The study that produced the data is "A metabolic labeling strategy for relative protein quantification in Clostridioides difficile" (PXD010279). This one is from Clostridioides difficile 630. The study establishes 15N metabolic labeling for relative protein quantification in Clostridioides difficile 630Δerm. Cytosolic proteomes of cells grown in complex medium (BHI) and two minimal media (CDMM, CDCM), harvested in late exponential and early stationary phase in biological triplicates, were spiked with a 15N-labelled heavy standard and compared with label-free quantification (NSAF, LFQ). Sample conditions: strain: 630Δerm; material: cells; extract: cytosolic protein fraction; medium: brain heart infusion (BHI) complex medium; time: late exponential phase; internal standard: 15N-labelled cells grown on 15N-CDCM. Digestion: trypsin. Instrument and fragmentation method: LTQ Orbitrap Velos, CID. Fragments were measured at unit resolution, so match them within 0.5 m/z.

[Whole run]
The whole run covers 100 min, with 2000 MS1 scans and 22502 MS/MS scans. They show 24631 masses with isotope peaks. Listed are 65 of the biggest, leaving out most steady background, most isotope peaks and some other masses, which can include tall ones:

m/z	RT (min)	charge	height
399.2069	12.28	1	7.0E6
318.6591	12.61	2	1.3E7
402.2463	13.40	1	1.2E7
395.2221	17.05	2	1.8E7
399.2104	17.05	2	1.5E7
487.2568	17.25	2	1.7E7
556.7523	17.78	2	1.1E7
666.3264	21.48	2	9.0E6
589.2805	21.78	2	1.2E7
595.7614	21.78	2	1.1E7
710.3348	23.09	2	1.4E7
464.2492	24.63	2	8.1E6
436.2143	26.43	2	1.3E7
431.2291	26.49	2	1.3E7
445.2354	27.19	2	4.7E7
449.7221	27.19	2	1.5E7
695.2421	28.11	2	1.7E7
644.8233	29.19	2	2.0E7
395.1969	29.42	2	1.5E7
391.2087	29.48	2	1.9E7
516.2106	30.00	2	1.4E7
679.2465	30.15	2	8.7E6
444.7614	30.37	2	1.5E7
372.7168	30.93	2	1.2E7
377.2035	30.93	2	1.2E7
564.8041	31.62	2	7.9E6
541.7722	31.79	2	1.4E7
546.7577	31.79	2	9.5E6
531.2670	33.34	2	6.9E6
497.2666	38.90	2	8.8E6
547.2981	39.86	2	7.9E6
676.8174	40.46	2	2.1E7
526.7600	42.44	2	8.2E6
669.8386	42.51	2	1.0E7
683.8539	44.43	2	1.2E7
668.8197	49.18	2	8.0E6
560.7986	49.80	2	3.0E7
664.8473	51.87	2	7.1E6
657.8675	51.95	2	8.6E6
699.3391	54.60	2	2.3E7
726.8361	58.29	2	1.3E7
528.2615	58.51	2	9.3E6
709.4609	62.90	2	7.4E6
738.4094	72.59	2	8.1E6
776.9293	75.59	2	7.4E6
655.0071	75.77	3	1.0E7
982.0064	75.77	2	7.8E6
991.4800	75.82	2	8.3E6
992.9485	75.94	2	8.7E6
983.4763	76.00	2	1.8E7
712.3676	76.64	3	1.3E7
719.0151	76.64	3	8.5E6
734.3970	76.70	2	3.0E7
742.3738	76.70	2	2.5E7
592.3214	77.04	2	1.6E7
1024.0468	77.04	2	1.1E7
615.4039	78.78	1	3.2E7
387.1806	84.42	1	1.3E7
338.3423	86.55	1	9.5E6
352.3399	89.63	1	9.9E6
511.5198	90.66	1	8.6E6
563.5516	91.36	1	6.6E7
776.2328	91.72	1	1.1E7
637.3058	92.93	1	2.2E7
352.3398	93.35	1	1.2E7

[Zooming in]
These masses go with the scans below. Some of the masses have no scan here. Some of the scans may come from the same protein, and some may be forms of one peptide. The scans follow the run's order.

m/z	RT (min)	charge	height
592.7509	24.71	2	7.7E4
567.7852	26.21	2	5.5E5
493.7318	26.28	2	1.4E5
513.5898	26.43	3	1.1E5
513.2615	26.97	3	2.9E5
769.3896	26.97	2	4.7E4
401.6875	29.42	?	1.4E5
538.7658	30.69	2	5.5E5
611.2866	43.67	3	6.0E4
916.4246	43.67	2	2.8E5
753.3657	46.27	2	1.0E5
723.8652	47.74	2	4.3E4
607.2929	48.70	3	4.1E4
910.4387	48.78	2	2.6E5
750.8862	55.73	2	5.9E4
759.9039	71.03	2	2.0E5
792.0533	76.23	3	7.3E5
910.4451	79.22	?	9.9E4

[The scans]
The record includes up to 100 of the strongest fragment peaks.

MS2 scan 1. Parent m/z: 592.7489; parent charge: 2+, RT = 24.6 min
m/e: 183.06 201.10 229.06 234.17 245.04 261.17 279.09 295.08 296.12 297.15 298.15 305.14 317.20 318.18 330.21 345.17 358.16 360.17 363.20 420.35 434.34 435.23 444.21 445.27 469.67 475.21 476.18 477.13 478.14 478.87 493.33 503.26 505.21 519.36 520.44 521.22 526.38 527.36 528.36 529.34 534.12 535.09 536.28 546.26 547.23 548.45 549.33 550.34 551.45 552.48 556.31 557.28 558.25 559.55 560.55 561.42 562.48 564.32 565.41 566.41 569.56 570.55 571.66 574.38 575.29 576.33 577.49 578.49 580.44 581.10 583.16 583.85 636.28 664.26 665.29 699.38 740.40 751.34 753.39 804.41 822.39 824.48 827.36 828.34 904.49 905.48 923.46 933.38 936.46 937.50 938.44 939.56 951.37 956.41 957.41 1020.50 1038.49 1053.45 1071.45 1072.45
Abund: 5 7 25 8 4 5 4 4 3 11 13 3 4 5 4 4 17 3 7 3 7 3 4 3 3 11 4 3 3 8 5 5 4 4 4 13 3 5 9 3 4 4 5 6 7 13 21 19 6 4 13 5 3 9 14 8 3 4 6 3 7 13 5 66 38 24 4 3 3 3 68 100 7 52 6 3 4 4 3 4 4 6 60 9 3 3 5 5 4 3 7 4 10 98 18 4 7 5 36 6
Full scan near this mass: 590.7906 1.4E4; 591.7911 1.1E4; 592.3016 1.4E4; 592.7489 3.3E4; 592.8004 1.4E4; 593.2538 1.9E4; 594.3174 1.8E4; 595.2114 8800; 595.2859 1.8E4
What each peak is: 234.17 (y2 +SK); 363.20 (y3 +E); 434.34 (y4 +A); 549.33 (y5 +D); 664.26 (y6 +D); 827.36 (y7 +Y); 956.41 (y8 +E); 1071.45 (y9 +D); 229.06 (b2 +ID); 358.16 (b3 +E); 521.22 (b4 +Y); 636.28 (b5 +D); 751.34 (b6 +D); 822.39 (b7 +A); 951.37 (b8 +E); 1038.49 (b9 +S); 345.17 (y3-H2O); 938.44 (y8-H2O); 1053.45 (y9-H2O); 503.26 (b4-H2O); 804.41 (b7-H2O); 933.38 (b8-H2O); 201.10 (a2); 330.21 (a3); 493.33 (a4); 583.85 (precursor-H2O^2); 665.29 (y6 iso1); 828.34 (y7 iso1); 939.56 (y8-H2O iso1); 957.41 (y8 iso1); 1072.45 (y9 iso1)
Call: IDEYDDAESK 99%
Source protein: Trehalose-6-phosphate hydrolase (treA, Q184S7)

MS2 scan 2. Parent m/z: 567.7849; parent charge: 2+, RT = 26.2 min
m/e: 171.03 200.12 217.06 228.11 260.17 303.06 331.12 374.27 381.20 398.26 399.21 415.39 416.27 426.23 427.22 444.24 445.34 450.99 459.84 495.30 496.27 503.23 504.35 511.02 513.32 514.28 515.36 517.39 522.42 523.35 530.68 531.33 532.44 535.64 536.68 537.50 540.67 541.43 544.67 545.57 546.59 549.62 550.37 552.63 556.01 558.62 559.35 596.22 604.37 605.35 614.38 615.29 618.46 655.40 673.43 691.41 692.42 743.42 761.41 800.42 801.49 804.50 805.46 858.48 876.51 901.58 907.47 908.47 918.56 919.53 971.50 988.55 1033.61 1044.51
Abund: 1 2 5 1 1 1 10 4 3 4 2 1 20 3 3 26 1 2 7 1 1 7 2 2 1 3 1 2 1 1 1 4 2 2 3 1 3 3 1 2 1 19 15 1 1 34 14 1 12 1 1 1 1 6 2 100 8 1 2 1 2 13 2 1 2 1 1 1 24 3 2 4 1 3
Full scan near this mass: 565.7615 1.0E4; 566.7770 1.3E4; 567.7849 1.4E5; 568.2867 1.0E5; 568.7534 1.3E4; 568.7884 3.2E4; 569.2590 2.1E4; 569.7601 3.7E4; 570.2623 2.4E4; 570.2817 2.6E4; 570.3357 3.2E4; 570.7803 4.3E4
What each peak is: 374.27 (y3 +NIK); 503.23 (y4 +E); 604.37 (y5 +T); 691.41 (y6 +S); 804.50 (y7 +I); 918.56 (y8 +N); 459.84 (y8^2); 217.06 (b2 +TD); 331.12 (b3 +N); 444.24 (b4 +I); 531.33 (b5 +S); 761.41 (b7 +TE); 988.55 (b9 +NI); 673.43 (y6-H2O); 426.23 (b4-H2O); 427.22 (b4-NH3); 514.28 (b5-NH3); 971.50 (b9-NH3); 416.27 (a4); 558.62 (precursor-H2O^2); 445.34 (b4 iso1); 504.35 (y4 iso1); 532.44 (b5 iso1); 605.35 (y5 iso1); 692.42 (y6 iso1); 805.46 (y7 iso1); 919.53 (y8 iso1)
Call: TDNISTENIK 99%
Source protein: Adenylosuccinate synthetase (purA, Q181Q7)

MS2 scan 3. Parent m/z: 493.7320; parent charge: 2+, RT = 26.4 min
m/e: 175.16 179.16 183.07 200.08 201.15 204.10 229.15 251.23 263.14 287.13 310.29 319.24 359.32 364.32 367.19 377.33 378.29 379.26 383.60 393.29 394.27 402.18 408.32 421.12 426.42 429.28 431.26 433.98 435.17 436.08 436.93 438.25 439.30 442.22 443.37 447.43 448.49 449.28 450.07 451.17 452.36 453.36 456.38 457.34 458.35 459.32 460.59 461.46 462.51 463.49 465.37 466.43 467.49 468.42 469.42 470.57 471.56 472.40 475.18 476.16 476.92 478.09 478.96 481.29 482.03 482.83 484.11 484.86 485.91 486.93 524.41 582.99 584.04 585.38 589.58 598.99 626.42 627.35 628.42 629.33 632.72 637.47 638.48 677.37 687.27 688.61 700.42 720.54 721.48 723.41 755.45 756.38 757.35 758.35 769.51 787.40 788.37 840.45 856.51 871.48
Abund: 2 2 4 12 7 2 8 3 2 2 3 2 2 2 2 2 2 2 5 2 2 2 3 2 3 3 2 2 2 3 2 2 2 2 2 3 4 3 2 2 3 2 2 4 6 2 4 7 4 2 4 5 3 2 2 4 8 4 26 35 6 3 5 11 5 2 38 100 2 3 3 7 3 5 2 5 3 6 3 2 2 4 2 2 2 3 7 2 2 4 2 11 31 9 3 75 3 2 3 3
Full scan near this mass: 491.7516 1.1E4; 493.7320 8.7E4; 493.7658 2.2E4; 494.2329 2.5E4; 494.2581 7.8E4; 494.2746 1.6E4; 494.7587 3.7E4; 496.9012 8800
What each peak is: 310.29 (y2 +YK); 585.38 (y4 +FQ); 700.42 (y5 +D); 787.40 (y6 +S); 200.08 (b2 +AQ); 287.13 (b3 +S); 402.18 (b4 +D); 677.37 (b6 +FQ); 840.45 (b7 +Y); 183.07 (b2-NH3); 484.86 (precursor-H2O^2); 788.37 (y6 iso1)
Call: AQSDFQYK 99%
Source protein: Trehalose-6-phosphate hydrolase (treA, Q184S7)

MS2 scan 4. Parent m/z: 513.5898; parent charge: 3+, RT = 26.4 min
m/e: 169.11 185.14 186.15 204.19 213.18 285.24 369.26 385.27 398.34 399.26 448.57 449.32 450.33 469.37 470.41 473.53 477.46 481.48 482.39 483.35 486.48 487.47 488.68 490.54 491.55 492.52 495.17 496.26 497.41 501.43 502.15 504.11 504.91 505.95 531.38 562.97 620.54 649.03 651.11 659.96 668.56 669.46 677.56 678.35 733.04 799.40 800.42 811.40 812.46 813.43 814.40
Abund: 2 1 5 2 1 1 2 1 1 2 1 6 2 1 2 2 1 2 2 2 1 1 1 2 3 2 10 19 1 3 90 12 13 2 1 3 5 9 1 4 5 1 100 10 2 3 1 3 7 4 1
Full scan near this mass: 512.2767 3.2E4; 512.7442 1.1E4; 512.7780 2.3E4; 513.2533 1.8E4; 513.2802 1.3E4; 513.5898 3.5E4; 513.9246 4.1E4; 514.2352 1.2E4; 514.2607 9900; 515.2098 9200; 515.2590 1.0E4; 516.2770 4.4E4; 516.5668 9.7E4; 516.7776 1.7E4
What each peak is: 562.97 (y11^2); 620.54 (y12^2 +N(deam)); 649.03 (y13^2 +G); 677.56 (y14^2 +G); 504.91 (b11^2); 169.11 (b2-NH3)
Call: GQGGN(deam)NAGHTLVVEGK 65%; or GQGGNN(deam)AGHTLVVEGK 30%
The doubt is over which residue is modified.
Source protein: Adenylosuccinate synthetase (purA, Q181Q7)

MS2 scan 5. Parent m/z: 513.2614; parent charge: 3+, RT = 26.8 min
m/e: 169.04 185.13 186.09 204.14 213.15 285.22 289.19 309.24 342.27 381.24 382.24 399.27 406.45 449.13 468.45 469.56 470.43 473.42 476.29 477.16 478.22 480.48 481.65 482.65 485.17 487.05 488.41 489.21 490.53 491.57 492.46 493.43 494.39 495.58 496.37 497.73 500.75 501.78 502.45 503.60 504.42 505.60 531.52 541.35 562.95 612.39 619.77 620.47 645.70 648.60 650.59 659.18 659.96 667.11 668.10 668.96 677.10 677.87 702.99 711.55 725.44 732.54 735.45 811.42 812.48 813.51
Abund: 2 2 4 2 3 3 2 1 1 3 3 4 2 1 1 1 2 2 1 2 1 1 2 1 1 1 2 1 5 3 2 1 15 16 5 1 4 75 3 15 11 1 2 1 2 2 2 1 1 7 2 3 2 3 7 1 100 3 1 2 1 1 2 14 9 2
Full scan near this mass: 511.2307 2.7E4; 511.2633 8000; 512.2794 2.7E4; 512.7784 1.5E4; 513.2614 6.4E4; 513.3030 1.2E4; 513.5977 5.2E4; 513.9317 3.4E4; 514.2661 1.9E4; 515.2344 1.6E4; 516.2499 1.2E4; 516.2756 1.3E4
What each peak is: 562.95 (y11^2); 648.60 (y13^2 +GN); 677.10 (y14^2 +G); 494.39 (y15^3 +Q); 495.58 (b11-H2O^2 or b11-NH3^2)
Call: GQGGNNAGHTLVVEGK 99%
Source protein: Adenylosuccinate synthetase (purA, Q181Q7)

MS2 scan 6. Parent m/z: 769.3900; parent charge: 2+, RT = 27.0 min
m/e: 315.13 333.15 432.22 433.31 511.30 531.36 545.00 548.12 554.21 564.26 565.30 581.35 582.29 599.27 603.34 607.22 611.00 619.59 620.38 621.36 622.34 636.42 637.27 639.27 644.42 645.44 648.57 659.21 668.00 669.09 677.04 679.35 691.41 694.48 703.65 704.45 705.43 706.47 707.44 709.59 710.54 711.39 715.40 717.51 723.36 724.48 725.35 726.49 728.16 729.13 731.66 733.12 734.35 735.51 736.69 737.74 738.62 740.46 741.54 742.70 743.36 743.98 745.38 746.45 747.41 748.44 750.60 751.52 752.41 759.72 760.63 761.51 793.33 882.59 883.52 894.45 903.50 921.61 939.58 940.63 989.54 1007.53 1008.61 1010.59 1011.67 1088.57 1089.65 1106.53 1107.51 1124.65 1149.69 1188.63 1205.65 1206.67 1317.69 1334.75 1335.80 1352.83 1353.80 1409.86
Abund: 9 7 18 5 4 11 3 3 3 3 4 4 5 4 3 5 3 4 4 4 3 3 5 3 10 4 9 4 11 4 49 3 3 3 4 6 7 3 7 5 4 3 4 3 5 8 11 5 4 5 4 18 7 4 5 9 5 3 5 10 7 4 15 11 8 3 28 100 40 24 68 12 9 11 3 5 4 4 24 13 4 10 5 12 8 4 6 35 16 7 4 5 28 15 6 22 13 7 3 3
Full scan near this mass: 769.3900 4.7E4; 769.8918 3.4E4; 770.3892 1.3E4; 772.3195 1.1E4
What each peak is: 333.15 (y3 +EGK); 432.22 (y4 +V); 531.36 (y5 +V); 644.42 (y6 +L); 745.38 (y7 +T); 882.59 (y8 +H); 939.58 (y9 +G); 1010.59 (y10 +A); 1124.65 (y11 +N); 648.57 (y13^2 +GN); 1352.83 (y14 +G); 677.04 (y14^2); 599.27 (b7); 793.33 (b9 +GH); 894.45 (b10 +T); 1007.53 (b11 +L); 1106.53 (b12 +V); 1205.65 (b13 +V); 315.13 (y3-H2O); 921.61 (y9-H2O); 511.30 (b6-NH3); 581.35 (b7-H2O); 582.29 (b7-NH3); 639.27 (b8-NH3); 989.54 (b11-H2O); 1088.57 (b12-H2O); 1188.63 (b13-NH3); 1317.69 (b14-NH3); 668.00 (b14^2 or y14-H2O^2); 1334.75 (b14 or y14-H2O); 760.63 (precursor-H2O^2); 433.31 (y4 iso1); 645.44 (y6 iso1); 883.52 (y8 iso1); 940.63 (y9 iso1); 1008.61 (b11 iso1); 1011.67 (y10 iso1); 1107.51 (b12 iso1); 1206.67 (b13 iso1); 1353.80 (y14 iso1)
Call: GQGGNNAGHTLVVEGK 99%
Source protein: Adenylosuccinate synthetase (purA, Q181Q7)

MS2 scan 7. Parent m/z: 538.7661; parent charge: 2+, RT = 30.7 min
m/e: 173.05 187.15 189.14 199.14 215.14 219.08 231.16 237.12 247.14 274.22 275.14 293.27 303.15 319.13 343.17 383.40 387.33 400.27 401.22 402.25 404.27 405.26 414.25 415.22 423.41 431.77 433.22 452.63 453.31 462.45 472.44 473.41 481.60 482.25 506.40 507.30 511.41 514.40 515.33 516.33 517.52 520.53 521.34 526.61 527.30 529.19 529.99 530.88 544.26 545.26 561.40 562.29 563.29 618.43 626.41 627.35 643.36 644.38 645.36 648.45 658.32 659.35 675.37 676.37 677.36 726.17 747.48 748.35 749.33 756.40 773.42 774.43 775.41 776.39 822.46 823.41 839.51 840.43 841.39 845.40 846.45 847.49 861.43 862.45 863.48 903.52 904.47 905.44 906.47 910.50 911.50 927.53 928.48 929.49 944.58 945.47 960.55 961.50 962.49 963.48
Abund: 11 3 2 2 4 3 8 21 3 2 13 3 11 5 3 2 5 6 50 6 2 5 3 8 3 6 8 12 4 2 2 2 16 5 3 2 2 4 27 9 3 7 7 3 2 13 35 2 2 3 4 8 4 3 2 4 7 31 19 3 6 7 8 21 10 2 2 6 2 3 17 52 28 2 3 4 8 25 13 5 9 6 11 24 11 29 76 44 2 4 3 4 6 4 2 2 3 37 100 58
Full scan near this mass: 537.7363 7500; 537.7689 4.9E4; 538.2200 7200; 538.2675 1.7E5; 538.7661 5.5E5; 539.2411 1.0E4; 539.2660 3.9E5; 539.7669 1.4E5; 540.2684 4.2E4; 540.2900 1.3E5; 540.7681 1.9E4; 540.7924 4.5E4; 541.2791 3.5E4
What each peak is: none made
Call: no peptide assigned

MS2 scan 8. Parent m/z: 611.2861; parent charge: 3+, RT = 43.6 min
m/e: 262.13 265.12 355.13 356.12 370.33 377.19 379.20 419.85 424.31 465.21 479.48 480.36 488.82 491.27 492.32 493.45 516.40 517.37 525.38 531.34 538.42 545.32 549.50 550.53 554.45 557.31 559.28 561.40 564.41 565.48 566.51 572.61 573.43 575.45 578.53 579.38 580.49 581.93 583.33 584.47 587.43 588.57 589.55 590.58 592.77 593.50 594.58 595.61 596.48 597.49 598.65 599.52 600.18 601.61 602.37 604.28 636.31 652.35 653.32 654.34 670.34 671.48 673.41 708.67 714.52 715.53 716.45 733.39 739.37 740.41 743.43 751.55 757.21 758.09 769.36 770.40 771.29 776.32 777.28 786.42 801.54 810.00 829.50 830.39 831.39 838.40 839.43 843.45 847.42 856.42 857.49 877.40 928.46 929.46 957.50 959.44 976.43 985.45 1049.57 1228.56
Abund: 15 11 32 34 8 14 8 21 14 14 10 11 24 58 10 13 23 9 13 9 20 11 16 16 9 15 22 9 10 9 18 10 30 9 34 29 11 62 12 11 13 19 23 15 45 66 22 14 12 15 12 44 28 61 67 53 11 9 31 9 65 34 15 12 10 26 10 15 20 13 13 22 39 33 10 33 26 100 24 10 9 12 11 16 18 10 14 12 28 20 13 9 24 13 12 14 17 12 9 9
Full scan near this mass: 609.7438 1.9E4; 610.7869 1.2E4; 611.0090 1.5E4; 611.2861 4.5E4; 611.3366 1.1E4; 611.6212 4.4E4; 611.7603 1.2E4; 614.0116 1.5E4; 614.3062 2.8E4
What each peak is: 262.13 (y2 +SR); 377.19 (y3 +D); 491.27 (y4 +N); 604.28 (y5 +L); 733.39 (y6 +E); 847.42 (y7 +N); 976.43 (y8 +E); 488.82 (y8^2); 538.42 (y9^2 +V); 581.93 (y10^2 +S); 810.00 (y14^2); 557.31 (b5); 670.34 (b6 +I); 856.42 (b8 +SV); 985.45 (b9 +E); 493.45 (b9^2); 550.53 (b10^2 +N); 1228.56 (b11 +E); 830.39 (y7-NH3); 652.35 (b6-H2O); 653.32 (b6-NH3); 739.37 (b7-H2O); 838.40 (b8-H2O); 829.50 (b15^2 or y7-H2O); 492.32 (y4 iso1); 654.34 (b6-NH3 iso1); 857.49 (b8 iso1)
Call: VNNDNISVENELNDSR 99%
Source protein: Trehalose-6-phosphate hydrolase (treA, Q184S7)

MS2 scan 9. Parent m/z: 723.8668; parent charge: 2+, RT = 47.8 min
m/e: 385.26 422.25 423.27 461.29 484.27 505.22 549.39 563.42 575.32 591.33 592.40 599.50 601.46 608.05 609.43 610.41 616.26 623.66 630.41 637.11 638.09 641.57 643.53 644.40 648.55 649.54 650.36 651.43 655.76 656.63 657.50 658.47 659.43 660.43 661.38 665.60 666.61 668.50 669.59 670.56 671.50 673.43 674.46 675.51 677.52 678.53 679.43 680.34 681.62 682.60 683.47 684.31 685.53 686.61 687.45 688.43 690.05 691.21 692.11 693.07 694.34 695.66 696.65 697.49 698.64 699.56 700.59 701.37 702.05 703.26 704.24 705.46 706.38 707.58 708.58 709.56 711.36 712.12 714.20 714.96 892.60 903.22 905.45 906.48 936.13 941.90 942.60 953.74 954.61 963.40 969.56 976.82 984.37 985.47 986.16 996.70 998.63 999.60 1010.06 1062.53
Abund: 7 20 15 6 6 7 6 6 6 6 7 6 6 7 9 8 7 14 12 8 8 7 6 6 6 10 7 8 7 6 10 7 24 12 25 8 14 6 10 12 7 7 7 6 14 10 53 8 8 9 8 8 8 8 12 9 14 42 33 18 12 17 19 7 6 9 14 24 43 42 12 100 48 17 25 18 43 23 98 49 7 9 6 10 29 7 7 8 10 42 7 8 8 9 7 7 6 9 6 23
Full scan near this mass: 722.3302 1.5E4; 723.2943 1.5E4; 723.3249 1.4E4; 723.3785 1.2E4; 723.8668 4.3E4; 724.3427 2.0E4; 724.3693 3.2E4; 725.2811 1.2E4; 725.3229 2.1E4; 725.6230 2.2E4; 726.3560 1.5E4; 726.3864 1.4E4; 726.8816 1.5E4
What each peak is: 505.22 (y5); 691.21 (y6 +W); 906.48 (y8 +SQ); 963.40 (y9 +G); 1062.53 (y10 +V); 385.26 (b4); 484.27 (b5 +V); 942.60 (b9); 999.60 (b10 +G)
Call: TVAIVGSQWGDEGK 90%
Source protein: Adenylosuccinate synthetase (purA, Q181Q7)

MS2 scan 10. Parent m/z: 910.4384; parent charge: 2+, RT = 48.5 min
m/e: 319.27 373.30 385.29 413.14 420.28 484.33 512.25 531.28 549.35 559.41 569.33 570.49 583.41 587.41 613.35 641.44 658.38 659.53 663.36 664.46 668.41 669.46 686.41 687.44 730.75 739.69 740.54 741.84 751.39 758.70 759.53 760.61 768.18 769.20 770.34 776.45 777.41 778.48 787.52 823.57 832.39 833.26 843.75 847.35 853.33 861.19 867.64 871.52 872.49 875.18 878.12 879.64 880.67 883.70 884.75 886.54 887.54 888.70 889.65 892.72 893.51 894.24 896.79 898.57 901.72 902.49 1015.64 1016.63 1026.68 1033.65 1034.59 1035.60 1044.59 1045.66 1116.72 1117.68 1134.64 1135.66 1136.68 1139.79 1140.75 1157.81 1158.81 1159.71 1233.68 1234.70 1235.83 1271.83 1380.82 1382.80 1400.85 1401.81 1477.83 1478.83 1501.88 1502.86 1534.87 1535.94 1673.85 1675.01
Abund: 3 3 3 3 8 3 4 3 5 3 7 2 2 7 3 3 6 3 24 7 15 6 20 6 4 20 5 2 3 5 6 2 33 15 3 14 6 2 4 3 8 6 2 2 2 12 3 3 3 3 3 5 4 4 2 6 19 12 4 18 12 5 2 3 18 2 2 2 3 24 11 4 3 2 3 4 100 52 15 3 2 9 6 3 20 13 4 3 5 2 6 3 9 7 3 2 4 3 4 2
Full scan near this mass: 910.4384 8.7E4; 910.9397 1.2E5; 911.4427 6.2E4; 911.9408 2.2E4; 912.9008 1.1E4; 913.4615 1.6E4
What each peak is: 319.27 (y3 +GDK); 420.28 (y4 +T); 549.35 (y5 +E); 663.36 (y6 +N); 776.45 (y7 +I); 1033.65 (y9 +EQ); 1134.64 (y10 +T); 1233.68 (y11 +V); 1380.82 (y12 +F); 1477.83 (y13 +P); 739.69 (y13^2); 1534.87 (y14 +G); 768.18 (y14^2); 832.39 (y15^2 +E); 861.19 (y16^2 +G); 587.41 (b6); 686.41 (b7 +V); 787.52 (b8 +T); 1044.59 (b10 +EQ); 1157.81 (b11 +I); 1271.83 (b12 +N); 1400.85 (b13 +E); 1501.88 (b14 +T); 1673.85 (b16 +GD); 531.28 (y5-H2O); 886.54 (y8-H2O); 887.54 (y8-NH3); 1015.64 (y9-H2O); 569.33 (b6-H2O); 668.41 (b7-H2O); 898.57 (b9-H2O); 1382.80 (b13-H2O); 559.41 (a6); 658.38 (a7); 901.72 (precursor-H2O^2); 570.49 (b6-H2O iso1); 664.46 (y6 iso1); 669.46 (b7-H2O iso1); 687.44 (b7 iso1); 777.41 (y7 iso1); 888.70 (y8-NH3 iso1); 1034.59 (y9 iso1); 1045.66 (b10 iso1); 1135.66 (y10 iso1); 1158.81 (b11 iso1); 1234.70 (y11 iso1); 1401.81 (b13 iso1); 1478.83 (y13 iso1); 1502.86 (b14 iso1); 1535.94 (y14 iso1); 1675.01 (b16 iso1)
Call: VGEGPFVTEQINETGDK 99%
Source protein: Adenylosuccinate synthetase (purA, Q181Q7)

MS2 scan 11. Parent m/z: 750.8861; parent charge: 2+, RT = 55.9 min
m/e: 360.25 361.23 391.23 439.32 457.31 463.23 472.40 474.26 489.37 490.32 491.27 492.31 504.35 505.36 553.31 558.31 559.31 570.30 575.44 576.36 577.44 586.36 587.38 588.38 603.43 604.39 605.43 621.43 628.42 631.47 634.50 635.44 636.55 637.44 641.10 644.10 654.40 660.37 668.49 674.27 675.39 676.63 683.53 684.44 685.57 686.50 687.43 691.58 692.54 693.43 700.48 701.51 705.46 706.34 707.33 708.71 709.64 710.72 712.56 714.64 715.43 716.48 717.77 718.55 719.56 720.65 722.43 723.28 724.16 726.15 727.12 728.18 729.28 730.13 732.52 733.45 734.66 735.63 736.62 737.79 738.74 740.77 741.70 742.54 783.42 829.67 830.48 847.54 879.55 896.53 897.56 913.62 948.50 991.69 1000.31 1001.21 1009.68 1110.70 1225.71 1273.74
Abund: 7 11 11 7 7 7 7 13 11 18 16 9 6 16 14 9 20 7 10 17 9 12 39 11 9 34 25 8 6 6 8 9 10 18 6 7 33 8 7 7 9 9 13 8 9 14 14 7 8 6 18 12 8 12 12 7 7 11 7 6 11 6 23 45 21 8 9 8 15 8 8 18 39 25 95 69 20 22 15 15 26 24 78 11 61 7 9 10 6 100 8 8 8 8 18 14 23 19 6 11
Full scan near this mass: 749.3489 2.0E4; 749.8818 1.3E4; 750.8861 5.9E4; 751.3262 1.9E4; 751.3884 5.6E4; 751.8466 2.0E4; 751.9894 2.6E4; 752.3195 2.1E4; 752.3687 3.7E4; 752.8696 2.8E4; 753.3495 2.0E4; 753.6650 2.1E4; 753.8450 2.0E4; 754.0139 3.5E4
What each peak is: 439.32 (y3 +YTR); 553.31 (y4 +N); 654.40 (y5 +T); 783.42 (y6 +E); 896.53 (y7 +L); 1009.68 (y8 +I); 505.36 (y8^2); 1110.70 (y9 +T); 1273.74 (y10 +Y); 391.23 (b3 +LNY); 492.31 (b4 +T); 605.43 (b5 +I); 718.55 (b6 +L); 847.54 (b7 +E); 948.50 (b8 +T); 1225.71 (b10 +NY); 879.55 (y7-NH3); 628.42 (y10-H2O^2); 474.26 (b4-H2O); 587.38 (b5-H2O); 700.48 (b6-H2O); 829.67 (b7-H2O); 830.48 (b7-NH3); 637.44 (y10^2 or y5-NH3); 741.70 (precursor-H2O^2); 719.56 (b6 iso1); 897.56 (y7 iso1)
Call: LNYTILETNYTR 99%
Source protein: Trehalose-6-phosphate hydrolase (treA, Q184S7)

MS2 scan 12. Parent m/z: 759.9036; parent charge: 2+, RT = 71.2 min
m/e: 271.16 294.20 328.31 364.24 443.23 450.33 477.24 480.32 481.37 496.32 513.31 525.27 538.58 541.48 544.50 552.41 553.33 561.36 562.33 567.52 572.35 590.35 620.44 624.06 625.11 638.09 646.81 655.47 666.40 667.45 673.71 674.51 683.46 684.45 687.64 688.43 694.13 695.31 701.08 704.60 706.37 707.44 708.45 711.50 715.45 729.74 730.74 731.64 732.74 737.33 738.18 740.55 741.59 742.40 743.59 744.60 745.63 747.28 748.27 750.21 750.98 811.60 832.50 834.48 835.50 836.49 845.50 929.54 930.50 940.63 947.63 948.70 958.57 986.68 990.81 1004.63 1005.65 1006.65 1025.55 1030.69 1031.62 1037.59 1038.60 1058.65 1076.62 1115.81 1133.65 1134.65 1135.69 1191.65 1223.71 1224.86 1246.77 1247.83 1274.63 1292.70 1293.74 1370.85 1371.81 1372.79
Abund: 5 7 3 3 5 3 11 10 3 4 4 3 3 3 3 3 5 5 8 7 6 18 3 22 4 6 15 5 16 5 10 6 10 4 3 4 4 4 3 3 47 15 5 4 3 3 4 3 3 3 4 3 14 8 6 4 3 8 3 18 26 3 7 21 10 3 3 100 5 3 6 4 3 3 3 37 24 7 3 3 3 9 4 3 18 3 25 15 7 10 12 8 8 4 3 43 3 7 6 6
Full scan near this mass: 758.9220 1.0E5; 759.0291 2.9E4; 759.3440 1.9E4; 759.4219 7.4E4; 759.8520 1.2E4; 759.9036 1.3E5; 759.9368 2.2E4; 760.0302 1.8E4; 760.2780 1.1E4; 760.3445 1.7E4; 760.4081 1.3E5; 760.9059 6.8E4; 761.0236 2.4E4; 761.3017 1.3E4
What each peak is: 561.36 (y5); 832.50 (y8 +ASL); 929.54 (y9 +P); 1076.62 (y10 +F); 1191.65 (y11 +D); 1292.70 (y12 +T); 646.81 (y12^2); 328.31 (b3 +IIT); 443.23 (b4 +D); 590.35 (b5 +F); 845.50 (b8 +PAS); 958.57 (b9 +L); 1372.79 (b13); 1058.65 (y10-H2O); 1274.63 (y12-H2O); 572.35 (b5-H2O); 940.63 (b9-H2O); 562.33 (a5); 750.98 (precursor-H2O^2); 930.50 (y9 iso1); 1293.74 (y12 iso1)
Call: IITDFPASLDDLAK 99%
Source protein: Adenylosuccinate synthetase (purA, Q181Q7)

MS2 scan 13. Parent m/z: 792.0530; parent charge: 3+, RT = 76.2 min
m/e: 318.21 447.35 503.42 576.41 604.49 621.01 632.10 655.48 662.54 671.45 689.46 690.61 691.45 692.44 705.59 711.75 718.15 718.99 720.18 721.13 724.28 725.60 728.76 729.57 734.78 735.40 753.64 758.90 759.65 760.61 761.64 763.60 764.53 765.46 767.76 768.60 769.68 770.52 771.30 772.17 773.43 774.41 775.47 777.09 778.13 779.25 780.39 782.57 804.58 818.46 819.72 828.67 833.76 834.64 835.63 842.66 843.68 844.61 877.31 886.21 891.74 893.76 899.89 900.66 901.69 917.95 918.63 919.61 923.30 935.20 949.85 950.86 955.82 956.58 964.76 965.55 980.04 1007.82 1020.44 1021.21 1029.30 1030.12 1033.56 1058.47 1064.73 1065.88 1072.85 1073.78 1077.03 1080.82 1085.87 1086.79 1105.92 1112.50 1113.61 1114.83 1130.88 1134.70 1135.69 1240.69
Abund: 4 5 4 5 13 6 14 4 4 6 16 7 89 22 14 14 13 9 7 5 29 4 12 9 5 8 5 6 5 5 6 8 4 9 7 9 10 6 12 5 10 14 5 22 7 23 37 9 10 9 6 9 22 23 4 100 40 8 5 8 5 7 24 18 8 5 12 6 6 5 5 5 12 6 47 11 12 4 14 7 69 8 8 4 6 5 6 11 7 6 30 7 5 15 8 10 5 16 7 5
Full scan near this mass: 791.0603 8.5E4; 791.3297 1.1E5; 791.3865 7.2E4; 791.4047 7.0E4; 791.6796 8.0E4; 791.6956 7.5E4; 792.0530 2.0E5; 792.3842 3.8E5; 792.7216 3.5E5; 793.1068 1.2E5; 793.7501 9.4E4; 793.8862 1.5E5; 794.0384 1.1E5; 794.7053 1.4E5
Compared with scan 2, the neutral mass is about 1239.58 Da heavier. Shared peaks include that scan's y4, y5, y6, y7 and y8.
What each peak is: 503.42 (y4); 604.49 (y5 +T); 691.45 (y6 +S); 804.58 (y7 +I); 918.63 (y8 +N); 1033.56 (y9 +D); 1134.70 (y10 +T); 632.10 (y11^2 +K); 705.59 (y12^2 +F); 779.25 (y13^2 +M(ox)); 899.89 (y15^2 +LE); 964.76 (y16^2 +E); 1029.30 (y17^2 +E); 1085.87 (y18^2 +L); 724.28 (y18^3); 773.43 (y19^3 +F); 318.21 (b3 +GFL); 447.35 (b4 +E); 576.41 (b5 +E); 689.46 (b6 +L); 818.46 (b7 +E); 1112.50 (b9 +M(ox)F); 1240.69 (b10 +K); 621.01 (b10^2); 842.66 (b14^2); 886.21 (b15^2 +S); 1114.83 (b19^2); 777.09 (b13-H2O^2); 690.61 (b6 iso1); 692.44 (y6 iso1); 919.61 (y8 iso1); 1113.61 (b9 iso1); 1135.69 (y10 iso1)
Call: GFLEELEM(ox)FKTDNISTENIK 99%
Source protein: Adenylosuccinate synthetase (purA, Q181Q7)

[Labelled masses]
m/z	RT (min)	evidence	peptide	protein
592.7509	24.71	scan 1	IDEYDDAESK	treA
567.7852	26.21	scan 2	TDNISTENIK	purA
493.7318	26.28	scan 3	AQSDFQYK	treA
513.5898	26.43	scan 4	GQGGN(deam)NAGHTLVVEGK (site uncertain)	purA
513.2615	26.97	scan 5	GQGGNNAGHTLVVEGK	purA
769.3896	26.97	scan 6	GQGGNNAGHTLVVEGK	purA
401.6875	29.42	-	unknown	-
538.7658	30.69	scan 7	unknown	-
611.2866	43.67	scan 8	VNNDNISVENELNDSR	treA
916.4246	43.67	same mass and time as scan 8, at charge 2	VNNDNISVENELNDSR	treA
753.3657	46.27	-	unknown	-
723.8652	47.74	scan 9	TVAIVGSQWGDEGK	purA
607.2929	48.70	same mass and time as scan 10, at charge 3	VGEGPFVTEQINETGDK	purA
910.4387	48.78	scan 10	VGEGPFVTEQINETGDK	purA
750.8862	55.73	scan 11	LNYTILETNYTR	treA
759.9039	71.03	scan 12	IITDFPASLDDLAK	purA
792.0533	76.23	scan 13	GFLEELEM(ox)FKTDNISTENIK	purA
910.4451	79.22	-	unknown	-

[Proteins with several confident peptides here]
- Scans 1, 3, 8 and 11: 4 peptides of Trehalose-6-phosphate hydrolase (treA, Q184S7). These scans cover residues 306-313, 380-389, 440-455 and 524-535 of its 555 residues.
- Scans 2, 4, 5, 6, 9, 10, 12 and 13: 6 peptides of Adenylosuccinate synthetase (purA, Q181Q7). These scans cover residues 3-16, 33-48, 78-97, 273-289 and 353-366 of its 429 residues.